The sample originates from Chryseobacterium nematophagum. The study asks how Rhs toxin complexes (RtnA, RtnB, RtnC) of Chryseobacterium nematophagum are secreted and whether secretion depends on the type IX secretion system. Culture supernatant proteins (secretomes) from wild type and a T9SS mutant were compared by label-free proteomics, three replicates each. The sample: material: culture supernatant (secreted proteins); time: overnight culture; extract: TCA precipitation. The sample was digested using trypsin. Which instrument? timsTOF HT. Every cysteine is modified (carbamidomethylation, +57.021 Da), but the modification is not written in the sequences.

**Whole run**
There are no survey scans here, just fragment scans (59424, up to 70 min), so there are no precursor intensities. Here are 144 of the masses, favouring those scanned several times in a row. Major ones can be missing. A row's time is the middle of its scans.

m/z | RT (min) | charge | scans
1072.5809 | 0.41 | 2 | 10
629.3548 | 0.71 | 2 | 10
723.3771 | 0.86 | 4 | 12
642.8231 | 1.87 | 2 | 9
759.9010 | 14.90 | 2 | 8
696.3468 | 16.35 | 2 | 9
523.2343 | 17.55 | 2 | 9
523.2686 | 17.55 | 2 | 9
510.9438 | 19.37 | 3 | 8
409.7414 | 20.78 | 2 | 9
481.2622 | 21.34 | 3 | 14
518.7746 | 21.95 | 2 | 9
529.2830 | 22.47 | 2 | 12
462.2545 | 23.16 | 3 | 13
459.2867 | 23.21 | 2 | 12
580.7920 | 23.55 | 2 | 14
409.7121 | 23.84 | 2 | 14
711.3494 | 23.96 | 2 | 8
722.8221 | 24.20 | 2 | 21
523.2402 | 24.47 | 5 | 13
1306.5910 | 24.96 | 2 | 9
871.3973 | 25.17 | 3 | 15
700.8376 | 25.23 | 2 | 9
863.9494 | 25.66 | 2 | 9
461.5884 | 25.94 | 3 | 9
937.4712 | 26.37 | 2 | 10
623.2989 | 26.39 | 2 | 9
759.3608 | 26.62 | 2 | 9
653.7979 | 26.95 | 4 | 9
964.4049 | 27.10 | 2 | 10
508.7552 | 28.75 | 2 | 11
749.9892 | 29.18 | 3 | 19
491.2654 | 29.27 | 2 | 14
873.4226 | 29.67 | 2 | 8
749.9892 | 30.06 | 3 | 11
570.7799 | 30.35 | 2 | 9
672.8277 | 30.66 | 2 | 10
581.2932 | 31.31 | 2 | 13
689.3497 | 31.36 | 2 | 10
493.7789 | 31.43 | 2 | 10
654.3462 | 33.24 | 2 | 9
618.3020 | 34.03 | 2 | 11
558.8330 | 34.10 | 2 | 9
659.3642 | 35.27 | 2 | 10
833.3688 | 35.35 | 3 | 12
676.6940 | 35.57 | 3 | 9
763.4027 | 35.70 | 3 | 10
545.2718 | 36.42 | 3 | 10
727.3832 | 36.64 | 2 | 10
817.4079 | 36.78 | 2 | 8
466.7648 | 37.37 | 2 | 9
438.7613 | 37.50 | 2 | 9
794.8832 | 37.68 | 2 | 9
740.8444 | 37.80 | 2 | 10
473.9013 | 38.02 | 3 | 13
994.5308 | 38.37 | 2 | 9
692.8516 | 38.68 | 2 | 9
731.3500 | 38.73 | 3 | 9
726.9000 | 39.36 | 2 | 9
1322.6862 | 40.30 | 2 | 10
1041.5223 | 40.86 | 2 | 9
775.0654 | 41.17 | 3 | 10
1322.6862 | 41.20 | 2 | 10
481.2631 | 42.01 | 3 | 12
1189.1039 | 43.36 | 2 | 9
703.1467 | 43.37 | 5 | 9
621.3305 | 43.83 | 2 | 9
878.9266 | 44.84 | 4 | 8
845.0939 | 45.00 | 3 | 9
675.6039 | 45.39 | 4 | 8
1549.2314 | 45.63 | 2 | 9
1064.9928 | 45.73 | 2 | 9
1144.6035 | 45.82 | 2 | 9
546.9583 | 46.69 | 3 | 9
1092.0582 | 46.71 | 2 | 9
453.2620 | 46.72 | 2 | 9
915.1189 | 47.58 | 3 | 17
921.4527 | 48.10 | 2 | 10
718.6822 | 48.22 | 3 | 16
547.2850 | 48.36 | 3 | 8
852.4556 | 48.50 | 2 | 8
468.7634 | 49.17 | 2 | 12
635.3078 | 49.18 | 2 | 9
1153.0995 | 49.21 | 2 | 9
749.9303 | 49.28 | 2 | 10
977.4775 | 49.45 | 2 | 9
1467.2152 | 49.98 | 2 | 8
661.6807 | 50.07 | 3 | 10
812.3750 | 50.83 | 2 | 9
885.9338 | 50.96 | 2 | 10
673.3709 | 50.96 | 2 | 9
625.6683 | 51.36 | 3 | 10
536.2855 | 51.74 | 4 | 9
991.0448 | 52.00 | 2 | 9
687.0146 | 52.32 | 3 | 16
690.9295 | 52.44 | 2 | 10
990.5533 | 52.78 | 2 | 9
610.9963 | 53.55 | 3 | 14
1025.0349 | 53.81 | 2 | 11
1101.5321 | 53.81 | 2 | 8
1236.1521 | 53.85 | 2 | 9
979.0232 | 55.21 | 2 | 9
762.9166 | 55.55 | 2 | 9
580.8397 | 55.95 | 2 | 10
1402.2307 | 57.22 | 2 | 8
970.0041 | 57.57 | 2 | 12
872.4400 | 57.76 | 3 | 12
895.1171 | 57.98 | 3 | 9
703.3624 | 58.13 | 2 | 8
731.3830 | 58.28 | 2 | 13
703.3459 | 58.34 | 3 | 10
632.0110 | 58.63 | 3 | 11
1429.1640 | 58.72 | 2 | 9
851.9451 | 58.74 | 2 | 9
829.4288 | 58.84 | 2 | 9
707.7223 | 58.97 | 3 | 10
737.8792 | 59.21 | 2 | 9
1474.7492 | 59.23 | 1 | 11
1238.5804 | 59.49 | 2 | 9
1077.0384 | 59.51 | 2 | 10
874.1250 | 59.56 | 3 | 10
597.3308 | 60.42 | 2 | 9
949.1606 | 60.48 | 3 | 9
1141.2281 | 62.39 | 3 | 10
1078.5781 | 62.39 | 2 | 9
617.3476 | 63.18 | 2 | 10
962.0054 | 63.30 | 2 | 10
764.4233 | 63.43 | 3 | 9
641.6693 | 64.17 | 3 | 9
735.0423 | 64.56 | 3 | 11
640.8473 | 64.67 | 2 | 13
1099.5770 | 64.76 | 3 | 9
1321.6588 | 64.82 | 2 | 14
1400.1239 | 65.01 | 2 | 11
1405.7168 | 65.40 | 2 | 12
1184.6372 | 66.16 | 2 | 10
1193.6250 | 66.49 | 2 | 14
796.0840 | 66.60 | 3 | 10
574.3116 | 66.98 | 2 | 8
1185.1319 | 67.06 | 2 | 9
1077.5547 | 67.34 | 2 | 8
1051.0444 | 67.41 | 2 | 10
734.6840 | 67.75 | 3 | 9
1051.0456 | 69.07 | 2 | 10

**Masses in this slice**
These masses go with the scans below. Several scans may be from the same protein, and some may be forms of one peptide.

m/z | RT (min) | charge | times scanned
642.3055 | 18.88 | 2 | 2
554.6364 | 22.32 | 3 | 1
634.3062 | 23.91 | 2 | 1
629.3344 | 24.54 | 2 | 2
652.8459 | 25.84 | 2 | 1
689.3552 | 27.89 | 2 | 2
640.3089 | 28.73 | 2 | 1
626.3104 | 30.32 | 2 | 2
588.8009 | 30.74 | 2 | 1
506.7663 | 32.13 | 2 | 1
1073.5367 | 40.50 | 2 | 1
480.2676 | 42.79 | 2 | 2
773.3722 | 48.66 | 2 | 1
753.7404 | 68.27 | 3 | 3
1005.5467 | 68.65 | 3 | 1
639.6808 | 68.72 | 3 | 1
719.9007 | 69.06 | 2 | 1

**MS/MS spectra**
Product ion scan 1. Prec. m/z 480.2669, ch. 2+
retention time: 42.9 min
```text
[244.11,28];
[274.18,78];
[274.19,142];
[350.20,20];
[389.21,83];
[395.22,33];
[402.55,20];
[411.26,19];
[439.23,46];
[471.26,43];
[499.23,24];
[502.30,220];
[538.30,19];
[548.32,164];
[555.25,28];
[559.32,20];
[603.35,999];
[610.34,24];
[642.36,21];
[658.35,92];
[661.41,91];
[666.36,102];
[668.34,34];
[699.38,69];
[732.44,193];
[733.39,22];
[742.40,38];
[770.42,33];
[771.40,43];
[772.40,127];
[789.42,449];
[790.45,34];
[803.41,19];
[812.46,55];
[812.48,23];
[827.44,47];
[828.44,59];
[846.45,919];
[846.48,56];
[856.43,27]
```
Proposed peptide: LGWTLDVR
ID confidence: very high, 99%
Next best: none found
Protein: Glucokinase (D1632_13965, A0A3M7LAY5)
Fragment ions:
m/z 274.19: y_2
m/z 389.21: y_3
m/z 502.30: y_4
m/z 603.35: y_5
m/z 789.42: y_6
m/z 395.22: y_6++
m/z 846.45: y_7
m/z 771.40: y_6-H2O
m/z 772.40: y_6-NH3
m/z 828.44: y_7-H2O
m/z 668.34: b_6-H2O
m/z 471.26: prec-H2O++
m/z 244.11: int. GW

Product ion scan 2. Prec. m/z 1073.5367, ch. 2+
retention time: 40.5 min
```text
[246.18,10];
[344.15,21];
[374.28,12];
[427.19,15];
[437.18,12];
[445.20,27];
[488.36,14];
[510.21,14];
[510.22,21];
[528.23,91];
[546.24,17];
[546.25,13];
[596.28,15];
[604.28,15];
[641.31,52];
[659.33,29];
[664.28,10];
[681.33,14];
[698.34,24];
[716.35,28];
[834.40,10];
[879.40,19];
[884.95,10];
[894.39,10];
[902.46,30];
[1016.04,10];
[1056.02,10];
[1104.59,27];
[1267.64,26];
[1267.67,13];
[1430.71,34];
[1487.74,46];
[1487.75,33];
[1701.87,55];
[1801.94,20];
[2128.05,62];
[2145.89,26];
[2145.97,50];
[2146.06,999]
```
Proposed peptide: DDITTLGYYTSGNEELKVK
ID confidence: very high, 99%
Next best: none found
Protein: Glucokinase (D1632_13965, A0A3M7LAY5)
Fragment ions:
m/z 246.18: y_2
m/z 374.28: y_3
m/z 1104.59: y_10
m/z 1267.64: y_11
m/z 1430.71: y_12
m/z 1487.74: y_13
m/z 1701.87: y_15
m/z 344.15: b_3
m/z 445.20: b_4
m/z 546.24: b_5
m/z 659.33: b_6
m/z 716.35: b_7
m/z 879.40: b_8
m/z 528.23: b_5-H2O
m/z 641.31: b_6-H2O
m/z 698.34: b_7-H2O
m/z 2146.06: prec

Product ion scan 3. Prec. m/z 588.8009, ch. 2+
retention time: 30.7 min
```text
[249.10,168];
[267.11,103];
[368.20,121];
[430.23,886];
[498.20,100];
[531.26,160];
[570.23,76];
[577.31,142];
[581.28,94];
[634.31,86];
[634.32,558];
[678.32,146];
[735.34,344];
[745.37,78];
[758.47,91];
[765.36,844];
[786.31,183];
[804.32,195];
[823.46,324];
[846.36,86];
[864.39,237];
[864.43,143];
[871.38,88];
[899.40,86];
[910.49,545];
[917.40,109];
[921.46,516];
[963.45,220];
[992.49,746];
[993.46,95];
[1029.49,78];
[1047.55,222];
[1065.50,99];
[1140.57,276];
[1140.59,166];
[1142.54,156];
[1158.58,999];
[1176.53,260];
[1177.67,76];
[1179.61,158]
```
Proposed peptide: EHSSFSEILK
ID confidence: very high, 99%
Next best: none found
Protein: Glucokinase (D1632_13965, A0A3M7LAY5)
Fragment ions:
m/z 823.46: y_7
m/z 910.49: y_8
m/z 1047.55: y_9
m/z 267.11: b_2
m/z 804.32: b_7
m/z 917.40: b_8
m/z 249.10: b_2-H2O
m/z 570.23: b_5-H2O
m/z 786.31: b_7-H2O

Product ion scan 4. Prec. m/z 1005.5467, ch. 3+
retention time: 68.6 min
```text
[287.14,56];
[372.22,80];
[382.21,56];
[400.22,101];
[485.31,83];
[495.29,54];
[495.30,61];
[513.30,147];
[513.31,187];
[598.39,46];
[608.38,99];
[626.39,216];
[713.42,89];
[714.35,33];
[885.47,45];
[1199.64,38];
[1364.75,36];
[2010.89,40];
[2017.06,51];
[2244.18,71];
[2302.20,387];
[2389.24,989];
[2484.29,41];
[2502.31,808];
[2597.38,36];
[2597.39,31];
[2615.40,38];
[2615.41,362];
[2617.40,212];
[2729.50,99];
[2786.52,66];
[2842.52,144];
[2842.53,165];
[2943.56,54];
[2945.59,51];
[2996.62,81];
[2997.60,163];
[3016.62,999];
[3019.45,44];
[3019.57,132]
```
Proposed peptide: ATGGLLISGDISLILKDYINKDQFYEK
ID confidence: high, 90%
Next best: none found
Protein: Glucokinase (D1632_13965, A0A3M7LAY5)
Fragment ions:
m/z 714.35: y_5
m/z 2017.06: y_16
m/z 2302.20: y_19
m/z 2389.24: y_20
m/z 2502.31: y_21
m/z 2615.40: y_22
m/z 1364.75: y_23++
m/z 2842.52: y_25
m/z 2943.56: y_26
m/z 287.14: b_4
m/z 400.22: b_5
m/z 513.30: b_6
m/z 626.39: b_7
m/z 713.42: b_8
m/z 885.47: b_10
m/z 2484.29: y_21-H2O
m/z 2597.39: y_22-H2O
m/z 382.21: b_5-H2O
m/z 495.29: b_6-H2O
m/z 608.38: b_7-H2O
m/z 372.22: a_5
m/z 485.31: a_6
m/z 598.39: a_7

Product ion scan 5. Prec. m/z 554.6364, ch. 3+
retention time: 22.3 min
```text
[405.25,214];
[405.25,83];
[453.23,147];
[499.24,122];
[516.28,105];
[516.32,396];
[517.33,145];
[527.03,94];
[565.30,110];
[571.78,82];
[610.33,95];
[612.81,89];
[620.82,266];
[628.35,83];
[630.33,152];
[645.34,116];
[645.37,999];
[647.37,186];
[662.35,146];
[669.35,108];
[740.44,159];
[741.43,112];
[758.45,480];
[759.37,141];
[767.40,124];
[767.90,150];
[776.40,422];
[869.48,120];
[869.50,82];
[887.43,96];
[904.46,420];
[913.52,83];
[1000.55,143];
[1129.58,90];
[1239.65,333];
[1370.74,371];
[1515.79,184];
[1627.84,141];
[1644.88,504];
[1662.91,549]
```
Proposed peptide: KYIQENQLENVKR
ID confidence: very high, 99%
Next best: none found
Protein: Glucokinase (D1632_13965, A0A3M7LAY5)
Fragment ions:
m/z 516.32: y_4
m/z 645.37: y_5
m/z 758.45: y_6
m/z 1000.55: y_8
m/z 1129.58: y_9
m/z 565.30: y_9++
m/z 1370.74: y_11
m/z 767.40: y_12++
m/z 405.25: b_3
m/z 662.35: b_5
m/z 776.40: b_6
m/z 904.46: b_7
m/z 628.35: y_5-NH3
m/z 740.44: y_6-H2O
m/z 741.43: y_6-NH3
m/z 869.48: y_7-NH3
m/z 1239.65: y_10-H2O
m/z 620.82: y_10-NH3++
m/z 1515.79: y_12-H2O
m/z 516.28: b_4-NH3
m/z 759.37: b_6-NH3
m/z 887.43: b_7-NH3
m/z 767.90: y_12++ M+1

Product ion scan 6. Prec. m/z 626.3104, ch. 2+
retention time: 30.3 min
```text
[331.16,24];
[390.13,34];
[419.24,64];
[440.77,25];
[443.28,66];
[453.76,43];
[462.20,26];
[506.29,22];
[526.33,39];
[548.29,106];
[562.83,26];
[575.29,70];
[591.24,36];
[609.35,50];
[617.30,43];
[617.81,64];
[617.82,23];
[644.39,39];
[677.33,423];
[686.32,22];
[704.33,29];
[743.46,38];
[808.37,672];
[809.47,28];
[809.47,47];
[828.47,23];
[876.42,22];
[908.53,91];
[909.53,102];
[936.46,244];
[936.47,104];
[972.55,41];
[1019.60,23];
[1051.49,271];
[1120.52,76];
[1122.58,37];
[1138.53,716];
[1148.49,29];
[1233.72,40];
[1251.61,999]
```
Proposed peptide: ISDKMEEMLR
ID confidence: very high, 99%
Next best: none found
Protein: Glucokinase (D1632_13965, A0A3M7LAY5)
Fragment ions:
m/z 419.24: y_3
m/z 548.29: y_4
m/z 677.33: y_5
m/z 808.37: y_6
m/z 936.46: y_7
m/z 1051.49: y_8
m/z 1138.53: y_9
m/z 575.29: b_5
m/z 704.33: b_6
m/z 1120.52: y_9-H2O
m/z 686.32: b_6-H2O
m/z 617.30: prec-H2O++
m/z 1251.61: prec
m/z 331.16: int. SDK
m/z 390.13: int. MEE
m/z 462.20: int. SDKM
m/z 617.81: prec-H2O++ M+1

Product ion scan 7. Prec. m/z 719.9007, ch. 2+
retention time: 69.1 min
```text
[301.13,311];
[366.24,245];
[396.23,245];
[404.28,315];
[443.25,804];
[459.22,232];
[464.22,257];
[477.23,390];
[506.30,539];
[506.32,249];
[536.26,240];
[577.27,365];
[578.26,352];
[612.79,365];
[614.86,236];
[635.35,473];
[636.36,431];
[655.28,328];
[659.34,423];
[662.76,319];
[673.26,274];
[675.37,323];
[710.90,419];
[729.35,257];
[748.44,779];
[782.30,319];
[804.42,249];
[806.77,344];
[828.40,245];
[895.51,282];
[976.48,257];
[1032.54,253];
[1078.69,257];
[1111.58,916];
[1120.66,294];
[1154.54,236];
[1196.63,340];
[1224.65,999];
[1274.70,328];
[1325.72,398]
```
Proposed peptide: ITLDTFIEFLAR
ID confidence: very high, 99%
Next best: none found
Protein: Glucokinase (D1632_13965, A0A3M7LAY5)
Fragment ions:
m/z 506.30: y_4
m/z 635.35: y_5
m/z 748.44: y_6
m/z 895.51: y_7
m/z 1111.58: y_9
m/z 1224.65: y_10
m/z 1325.72: y_11
m/z 443.25: b_4
m/z 710.90: prec-H2O++

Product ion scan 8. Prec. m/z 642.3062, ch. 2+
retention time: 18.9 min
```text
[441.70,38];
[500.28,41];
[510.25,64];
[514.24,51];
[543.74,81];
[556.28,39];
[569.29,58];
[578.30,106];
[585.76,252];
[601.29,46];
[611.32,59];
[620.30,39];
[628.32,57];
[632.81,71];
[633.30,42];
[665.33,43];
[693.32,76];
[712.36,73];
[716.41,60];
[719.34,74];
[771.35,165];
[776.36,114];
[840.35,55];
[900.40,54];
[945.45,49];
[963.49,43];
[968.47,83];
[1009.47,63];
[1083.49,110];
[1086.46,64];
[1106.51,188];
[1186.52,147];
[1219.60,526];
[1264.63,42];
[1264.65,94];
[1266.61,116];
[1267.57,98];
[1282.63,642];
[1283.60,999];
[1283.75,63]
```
Against scan 6, the neutral mass is about 31.99 Da heavier. Moved by the same mass: that scan's y_6 to 840.35, y_7 to 968.47, y_8 to 1083.49.
Proposed peptide: ISDKM(ox)EEM(ox)LR
ID confidence: high, 90%
Next best: none found
Protein: Glucokinase (D1632_13965, A0A3M7LAY5)
Fragment ions:
m/z 693.32: y_5
m/z 840.35: y_6
m/z 968.47: y_7
m/z 1083.49: y_8
m/z 585.76: y_9++
m/z 500.28: y_4-CH4SO
m/z 776.36: y_6-CH4SO
m/z 1106.51: y_9-CH4SO
m/z 633.30: prec-H2O++
m/z 1283.60: prec

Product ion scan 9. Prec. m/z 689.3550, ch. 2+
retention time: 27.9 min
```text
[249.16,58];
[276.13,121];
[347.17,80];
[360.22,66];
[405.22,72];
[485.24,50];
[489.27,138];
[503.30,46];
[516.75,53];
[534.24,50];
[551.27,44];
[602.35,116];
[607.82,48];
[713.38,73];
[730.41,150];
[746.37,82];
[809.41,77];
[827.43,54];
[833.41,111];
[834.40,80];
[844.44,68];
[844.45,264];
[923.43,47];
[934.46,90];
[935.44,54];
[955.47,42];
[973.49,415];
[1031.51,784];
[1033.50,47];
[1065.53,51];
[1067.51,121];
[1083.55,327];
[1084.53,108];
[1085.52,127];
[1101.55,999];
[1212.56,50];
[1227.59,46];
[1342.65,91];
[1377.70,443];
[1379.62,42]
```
Proposed peptide: YIQENQLENVK
ID confidence: very high, 99%
Next best: none found
Protein: Glucokinase (D1632_13965, A0A3M7LAY5)
Fragment ions:
m/z 360.22: y_3
m/z 489.27: y_4
m/z 602.35: y_5
m/z 730.41: y_6
m/z 844.45: y_7
m/z 973.49: y_8
m/z 1101.55: y_9
m/z 551.27: y_9++
m/z 607.82: y_10++
m/z 405.22: b_3
m/z 713.38: y_6-NH3
m/z 827.43: y_7-NH3
m/z 1083.55: y_9-H2O
m/z 1084.53: y_9-NH3
m/z 249.16: a_2
m/z 1377.70: prec
m/z 485.24: int. IQEN
m/z 1085.52: y_9-NH3 M+1

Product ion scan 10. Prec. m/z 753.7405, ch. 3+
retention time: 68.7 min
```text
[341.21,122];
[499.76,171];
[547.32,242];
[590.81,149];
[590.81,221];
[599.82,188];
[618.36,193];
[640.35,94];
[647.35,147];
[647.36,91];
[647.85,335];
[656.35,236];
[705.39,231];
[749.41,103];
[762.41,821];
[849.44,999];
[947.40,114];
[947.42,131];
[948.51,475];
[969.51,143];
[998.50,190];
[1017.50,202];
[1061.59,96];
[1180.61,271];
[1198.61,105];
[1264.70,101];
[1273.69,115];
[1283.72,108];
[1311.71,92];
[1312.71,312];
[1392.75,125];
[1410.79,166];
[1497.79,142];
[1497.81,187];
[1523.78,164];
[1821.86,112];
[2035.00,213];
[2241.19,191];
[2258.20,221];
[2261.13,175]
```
Proposed peptide: WREGLGGEIVTLVSGSAALSTR
ID confidence: high, 90%
Next best: none found
Protein: Long-chain fatty acid--CoA ligase (D1631_13105, A0A3M7TGV2)
Fragment ions:
m/z 547.32: y_5
m/z 618.36: y_6
m/z 705.39: y_7
m/z 762.41: y_8
m/z 849.44: y_9
m/z 948.51: y_10
m/z 1061.59: y_11
m/z 998.50: b_9
m/z 499.76: b_9++
m/z 1198.61: b_11
m/z 599.82: b_11++
m/z 1311.71: b_12
m/z 656.35: b_12++
m/z 1410.79: b_13
m/z 1497.81: b_14
m/z 749.41: b_14++
m/z 1180.61: b_11-H2O
m/z 590.81: b_11-H2O++
m/z 647.35: b_12-H2O++
m/z 647.85: b_12-NH3++
m/z 1392.75: b_13-H2O
m/z 1283.72: a_12

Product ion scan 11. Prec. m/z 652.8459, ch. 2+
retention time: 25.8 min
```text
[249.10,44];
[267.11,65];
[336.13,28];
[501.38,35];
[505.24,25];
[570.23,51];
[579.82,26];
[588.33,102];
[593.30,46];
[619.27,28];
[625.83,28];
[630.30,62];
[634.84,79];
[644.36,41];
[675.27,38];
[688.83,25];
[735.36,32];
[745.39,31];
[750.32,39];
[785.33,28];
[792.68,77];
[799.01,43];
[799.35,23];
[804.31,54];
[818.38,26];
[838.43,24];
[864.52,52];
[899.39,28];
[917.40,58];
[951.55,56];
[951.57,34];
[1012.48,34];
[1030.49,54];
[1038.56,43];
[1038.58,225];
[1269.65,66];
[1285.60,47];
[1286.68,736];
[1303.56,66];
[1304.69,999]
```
Relative to scan 3, this peptide measures about 128.09 Da heavier. Recurring here: that scan's b_2, b_7 and b_8. Moved by the same mass: scan 3's y_7 to 951.55 (y_8 here), y_8 to 1038.58 (y_9 here).
Proposed peptide: EHSSFSEILKK
ID confidence: very high, 99%
Next best: none found
Protein: Glucokinase (D1632_13965, A0A3M7LAY5)
Fragment ions:
m/z 501.38: y_4
m/z 864.52: y_7
m/z 951.55: y_8
m/z 1038.58: y_9
m/z 588.33: y_10++
m/z 267.11: b_2
m/z 675.27: b_6
m/z 804.31: b_7
m/z 917.40: b_8
m/z 1030.49: b_9
m/z 579.82: y_10-NH3++
m/z 249.10: b_2-H2O
m/z 336.13: b_3-H2O
m/z 570.23: b_5-H2O
m/z 899.39: b_8-H2O
m/z 1012.48: b_9-H2O
m/z 1304.69: prec

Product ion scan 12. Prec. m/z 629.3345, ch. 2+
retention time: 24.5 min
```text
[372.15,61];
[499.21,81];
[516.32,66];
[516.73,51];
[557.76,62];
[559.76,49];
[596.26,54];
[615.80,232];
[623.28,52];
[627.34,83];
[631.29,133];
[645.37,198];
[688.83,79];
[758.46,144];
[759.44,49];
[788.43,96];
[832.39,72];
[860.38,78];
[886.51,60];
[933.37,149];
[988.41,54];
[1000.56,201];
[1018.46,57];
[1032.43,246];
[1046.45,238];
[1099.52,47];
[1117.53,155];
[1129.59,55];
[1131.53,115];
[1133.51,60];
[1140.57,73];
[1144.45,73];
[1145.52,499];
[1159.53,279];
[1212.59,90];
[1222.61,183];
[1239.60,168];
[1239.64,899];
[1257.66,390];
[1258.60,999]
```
Compared with scan 5, the neutral mass is about 404.23 Da lighter. Shared peaks include scan 5's y_4, y_5, y_6, y_8 and y_9.
Proposed peptide: QENQLENVKR
ID confidence: high, 90%
Next best: none found
Protein: Glucokinase (D1632_13965, A0A3M7LAY5)
Fragment ions:
m/z 516.32: y_4
m/z 645.37: y_5
m/z 758.46: y_6
m/z 886.51: y_7
m/z 1000.56: y_8
m/z 1129.59: y_9
m/z 372.15: b_3
m/z 596.26: b_5-NH3
m/z 1257.66: prec

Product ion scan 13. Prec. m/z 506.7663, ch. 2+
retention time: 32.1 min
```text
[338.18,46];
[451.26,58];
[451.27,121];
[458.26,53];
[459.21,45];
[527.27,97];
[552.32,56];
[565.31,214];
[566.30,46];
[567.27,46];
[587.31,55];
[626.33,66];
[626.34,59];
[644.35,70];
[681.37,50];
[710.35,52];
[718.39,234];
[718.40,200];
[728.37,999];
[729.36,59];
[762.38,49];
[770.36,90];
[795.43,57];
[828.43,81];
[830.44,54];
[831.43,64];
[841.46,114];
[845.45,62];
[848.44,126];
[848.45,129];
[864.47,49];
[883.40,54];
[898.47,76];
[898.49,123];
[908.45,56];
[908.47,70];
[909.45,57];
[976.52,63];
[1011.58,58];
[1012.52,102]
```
Proposed peptide: NGLYNIYR
ID confidence: very high, 99%
Next best: none found
Protein: Glucokinase (D1632_13965, A0A3M7LAY5)
Fragment ions:
m/z 338.18: y_2
m/z 451.27: y_3
m/z 565.31: y_4
m/z 728.37: y_5
m/z 841.46: y_6
m/z 898.47: y_7
m/z 1012.52: prec

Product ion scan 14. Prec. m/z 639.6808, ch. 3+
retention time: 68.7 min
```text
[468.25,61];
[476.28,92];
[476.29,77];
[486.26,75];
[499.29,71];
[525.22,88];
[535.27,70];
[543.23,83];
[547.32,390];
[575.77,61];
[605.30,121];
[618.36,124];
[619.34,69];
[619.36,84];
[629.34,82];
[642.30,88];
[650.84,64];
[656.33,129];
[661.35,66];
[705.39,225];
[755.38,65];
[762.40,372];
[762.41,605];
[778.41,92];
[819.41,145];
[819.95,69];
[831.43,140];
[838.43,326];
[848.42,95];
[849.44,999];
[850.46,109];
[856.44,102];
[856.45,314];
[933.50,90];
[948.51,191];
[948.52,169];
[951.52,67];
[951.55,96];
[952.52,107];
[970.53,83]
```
Compared with scan 10, this peptide measures about 342.18 Da lighter. Recurring here: that scan's y_5, y_6, y_7, y_8, y_9 and y_10. Shifted by that mass: scan 10's b_9 to 656.33 (b_7 here), b_11 to 856.44 (b_9 here).
Proposed peptide: EGLGGEIVTLVSGSAALSTR
ID confidence: very high, 99%
Next best: none found
Protein: Long-chain fatty acid--CoA ligase (D1631_13105, A0A3M7TGV2)
Fragment ions:
m/z 476.28: y_4
m/z 547.32: y_5
m/z 618.36: y_6
m/z 705.39: y_7
m/z 762.41: y_8
m/z 849.44: y_9
m/z 948.51: y_10
m/z 543.23: b_6
m/z 656.33: b_7
m/z 755.38: b_8
m/z 856.44: b_9
m/z 831.43: y_9-H2O
m/z 525.22: b_6-H2O
m/z 838.43: b_9-H2O
m/z 951.52: b_10-H2O

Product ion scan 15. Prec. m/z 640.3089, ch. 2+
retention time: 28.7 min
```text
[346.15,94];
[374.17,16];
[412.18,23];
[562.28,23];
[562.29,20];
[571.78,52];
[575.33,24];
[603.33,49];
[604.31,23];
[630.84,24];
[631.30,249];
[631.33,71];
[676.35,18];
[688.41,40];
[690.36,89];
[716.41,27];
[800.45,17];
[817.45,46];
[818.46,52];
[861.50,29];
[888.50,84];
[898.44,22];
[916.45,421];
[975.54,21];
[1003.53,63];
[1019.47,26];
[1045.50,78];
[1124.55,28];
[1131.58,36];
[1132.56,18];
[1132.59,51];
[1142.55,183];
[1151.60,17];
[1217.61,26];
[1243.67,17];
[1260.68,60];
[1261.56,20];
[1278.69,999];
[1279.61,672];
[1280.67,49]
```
Proposed peptide: HPEPEWLSER
ID confidence: high, 90%
Next best: none found
Protein: Glucokinase (D1632_13965, A0A3M7LAY5)
Fragment ions:
m/z 690.36: y_5
m/z 916.45: y_7
m/z 1045.50: y_8
m/z 1142.55: y_9
m/z 571.78: y_9++
m/z 374.17: y_3-NH3
m/z 898.44: y_7-H2O
m/z 1124.55: y_9-H2O
m/z 346.15: b_3-H2O
m/z 631.30: prec-H2O++
m/z 1279.61: prec
Probable second peptide in the scan: RVEFAITANEK [z=2] - y_5 562.28, b_5 603.33, b_6 716.41, b_7 817.45, b_8 888.50, b_10 1131.58

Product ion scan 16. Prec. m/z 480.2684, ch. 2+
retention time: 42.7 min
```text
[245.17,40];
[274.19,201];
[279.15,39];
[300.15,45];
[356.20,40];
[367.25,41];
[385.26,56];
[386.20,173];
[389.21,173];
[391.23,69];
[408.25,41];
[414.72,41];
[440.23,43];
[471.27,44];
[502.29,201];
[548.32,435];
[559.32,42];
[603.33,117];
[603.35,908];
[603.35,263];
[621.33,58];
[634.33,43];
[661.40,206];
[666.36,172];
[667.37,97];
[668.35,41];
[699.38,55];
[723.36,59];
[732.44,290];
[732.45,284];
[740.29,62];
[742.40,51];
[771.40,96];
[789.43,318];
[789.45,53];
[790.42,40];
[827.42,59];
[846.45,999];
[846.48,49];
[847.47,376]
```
The same precursor as scan 1 and at about the same time. The peaks in common include that scan's y_2, y_3, y_4, y_5, y_6 and y_7.
Proposed peptide: LGWTLDVR
ID confidence: very high, 99%
Next best: none found
Protein: Glucokinase (D1632_13965, A0A3M7LAY5)
Fragment ions:
m/z 274.19: y_2
m/z 389.21: y_3
m/z 502.29: y_4
m/z 603.35: y_5
m/z 789.43: y_6
m/z 846.45: y_7
m/z 414.72: y_7-H2O++
m/z 440.23: b_4-H2O
m/z 668.35: b_6-H2O
m/z 471.27: prec-H2O++

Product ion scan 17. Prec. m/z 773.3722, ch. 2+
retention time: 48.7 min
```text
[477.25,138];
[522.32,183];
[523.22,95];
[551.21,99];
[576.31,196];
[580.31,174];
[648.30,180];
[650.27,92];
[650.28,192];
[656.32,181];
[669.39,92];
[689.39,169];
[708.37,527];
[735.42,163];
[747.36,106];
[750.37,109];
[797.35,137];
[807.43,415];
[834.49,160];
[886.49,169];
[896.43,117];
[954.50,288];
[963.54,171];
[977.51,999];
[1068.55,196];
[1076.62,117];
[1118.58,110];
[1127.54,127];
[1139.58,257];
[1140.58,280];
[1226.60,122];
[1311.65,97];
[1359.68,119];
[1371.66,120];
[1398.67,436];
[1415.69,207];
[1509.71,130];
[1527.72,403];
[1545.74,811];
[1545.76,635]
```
Proposed peptide: FSN(deam)GANFVQELYR
ID confidence: high, 95%
Next best: none found
Protein: Glucokinase (D1632_13965, A0A3M7LAY5)
Fragment ions:
m/z 580.31: y_4
m/z 708.37: y_5
m/z 807.43: y_6
m/z 954.50: y_7
m/z 1068.55: y_8
m/z 1139.58: y_9
m/z 1311.65: y_11
m/z 656.32: y_11++
m/z 1398.67: y_12
m/z 1545.74: prec
m/z 1140.58: y_9 M+1

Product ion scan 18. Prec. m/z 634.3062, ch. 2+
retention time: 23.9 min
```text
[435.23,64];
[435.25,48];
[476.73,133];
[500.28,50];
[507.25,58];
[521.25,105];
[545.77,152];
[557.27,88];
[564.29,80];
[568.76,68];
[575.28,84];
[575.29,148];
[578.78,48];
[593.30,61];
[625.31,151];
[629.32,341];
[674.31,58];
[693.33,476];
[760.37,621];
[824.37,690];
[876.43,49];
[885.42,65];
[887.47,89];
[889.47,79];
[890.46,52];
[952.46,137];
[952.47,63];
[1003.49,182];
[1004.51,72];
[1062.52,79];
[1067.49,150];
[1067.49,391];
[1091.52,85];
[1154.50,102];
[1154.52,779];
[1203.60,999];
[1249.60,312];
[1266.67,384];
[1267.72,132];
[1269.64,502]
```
Compared with scan 8, the neutral mass is about 16.00 Da lighter. Recurring here: scan 8's y_5. Moved by the same mass: that scan's y_6 to 824.37, y_7 to 952.46, y_8 to 1067.49.
Proposed peptide: ISDKMEEM(ox)LR
ID confidence: very high, 99%
Next best: none found
Protein: Glucokinase (D1632_13965, A0A3M7LAY5)
Fragment ions:
m/z 435.23: y_3
m/z 693.33: y_5
m/z 824.37: y_6
m/z 952.46: y_7
m/z 476.73: y_7++
m/z 1067.49: y_8
m/z 1154.52: y_9
m/z 575.28: b_5
m/z 500.28: y_4-CH4SO
m/z 629.32: y_5-CH4SO
m/z 760.37: y_6-CH4SO
m/z 1003.49: y_8-CH4SO
m/z 568.76: y_9-H2O++
m/z 557.27: b_5-H2O

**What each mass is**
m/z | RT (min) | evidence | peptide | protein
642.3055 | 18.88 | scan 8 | ISDKM(ox)EEM(ox)LR | Glucokinase (A0A3M7LAY5)
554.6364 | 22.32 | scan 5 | KYIQENQLENVKR | Glucokinase (A0A3M7LAY5)
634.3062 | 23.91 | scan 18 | ISDKMEEM(ox)LR | Glucokinase (A0A3M7LAY5)
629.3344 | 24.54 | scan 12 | QENQLENVKR | Glucokinase (A0A3M7LAY5)
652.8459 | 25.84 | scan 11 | EHSSFSEILKK | Glucokinase (A0A3M7LAY5)
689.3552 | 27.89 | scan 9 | YIQENQLENVK | Glucokinase (A0A3M7LAY5)
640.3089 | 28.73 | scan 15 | HPEPEWLSER | Glucokinase (A0A3M7LAY5)
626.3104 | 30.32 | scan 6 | ISDKMEEMLR | Glucokinase (A0A3M7LAY5)
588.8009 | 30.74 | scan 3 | EHSSFSEILK | Glucokinase (A0A3M7LAY5)
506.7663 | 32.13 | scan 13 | NGLYNIYR | Glucokinase (A0A3M7LAY5)
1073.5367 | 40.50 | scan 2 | DDITTLGYYTSGNEELKVK | Glucokinase (A0A3M7LAY5)
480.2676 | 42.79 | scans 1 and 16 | LGWTLDVR | Glucokinase (A0A3M7LAY5)
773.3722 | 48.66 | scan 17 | FSN(deam)GANFVQELYR | Glucokinase (A0A3M7LAY5)
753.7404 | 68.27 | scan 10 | WREGLGGEIVTLVSGSAALSTR | Long-chain fatty acid--CoA ligase (A0A3M7TGV2)
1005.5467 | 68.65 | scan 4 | ATGGLLISGDISLILKDYINKDQFYEK | Glucokinase (A0A3M7LAY5)
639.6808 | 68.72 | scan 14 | EGLGGEIVTLVSGSAALSTR | Long-chain fatty acid--CoA ligase (A0A3M7TGV2)
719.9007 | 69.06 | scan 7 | ITLDTFIEFLAR | Glucokinase (A0A3M7LAY5)

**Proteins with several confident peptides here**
- Scans 1, 2, 3, 4, 5, 6, 7, 8, 9, 11, 12, 13, 15, 16, 17 and 18: 13 peptides of Glucokinase (D1632_13965, A0A3M7LAY5). These scans cover residues 31-49, 58-80, 99-106, 215-222, 230-252, 264-275, 286-312 and 315-324 of its 351 residues.
- Scans 10 and 14: 2 peptides of Long-chain fatty acid--CoA ligase (D1631_13105, A0A3M7TGV2). These scans cover residues 328-349 of its 593 residues.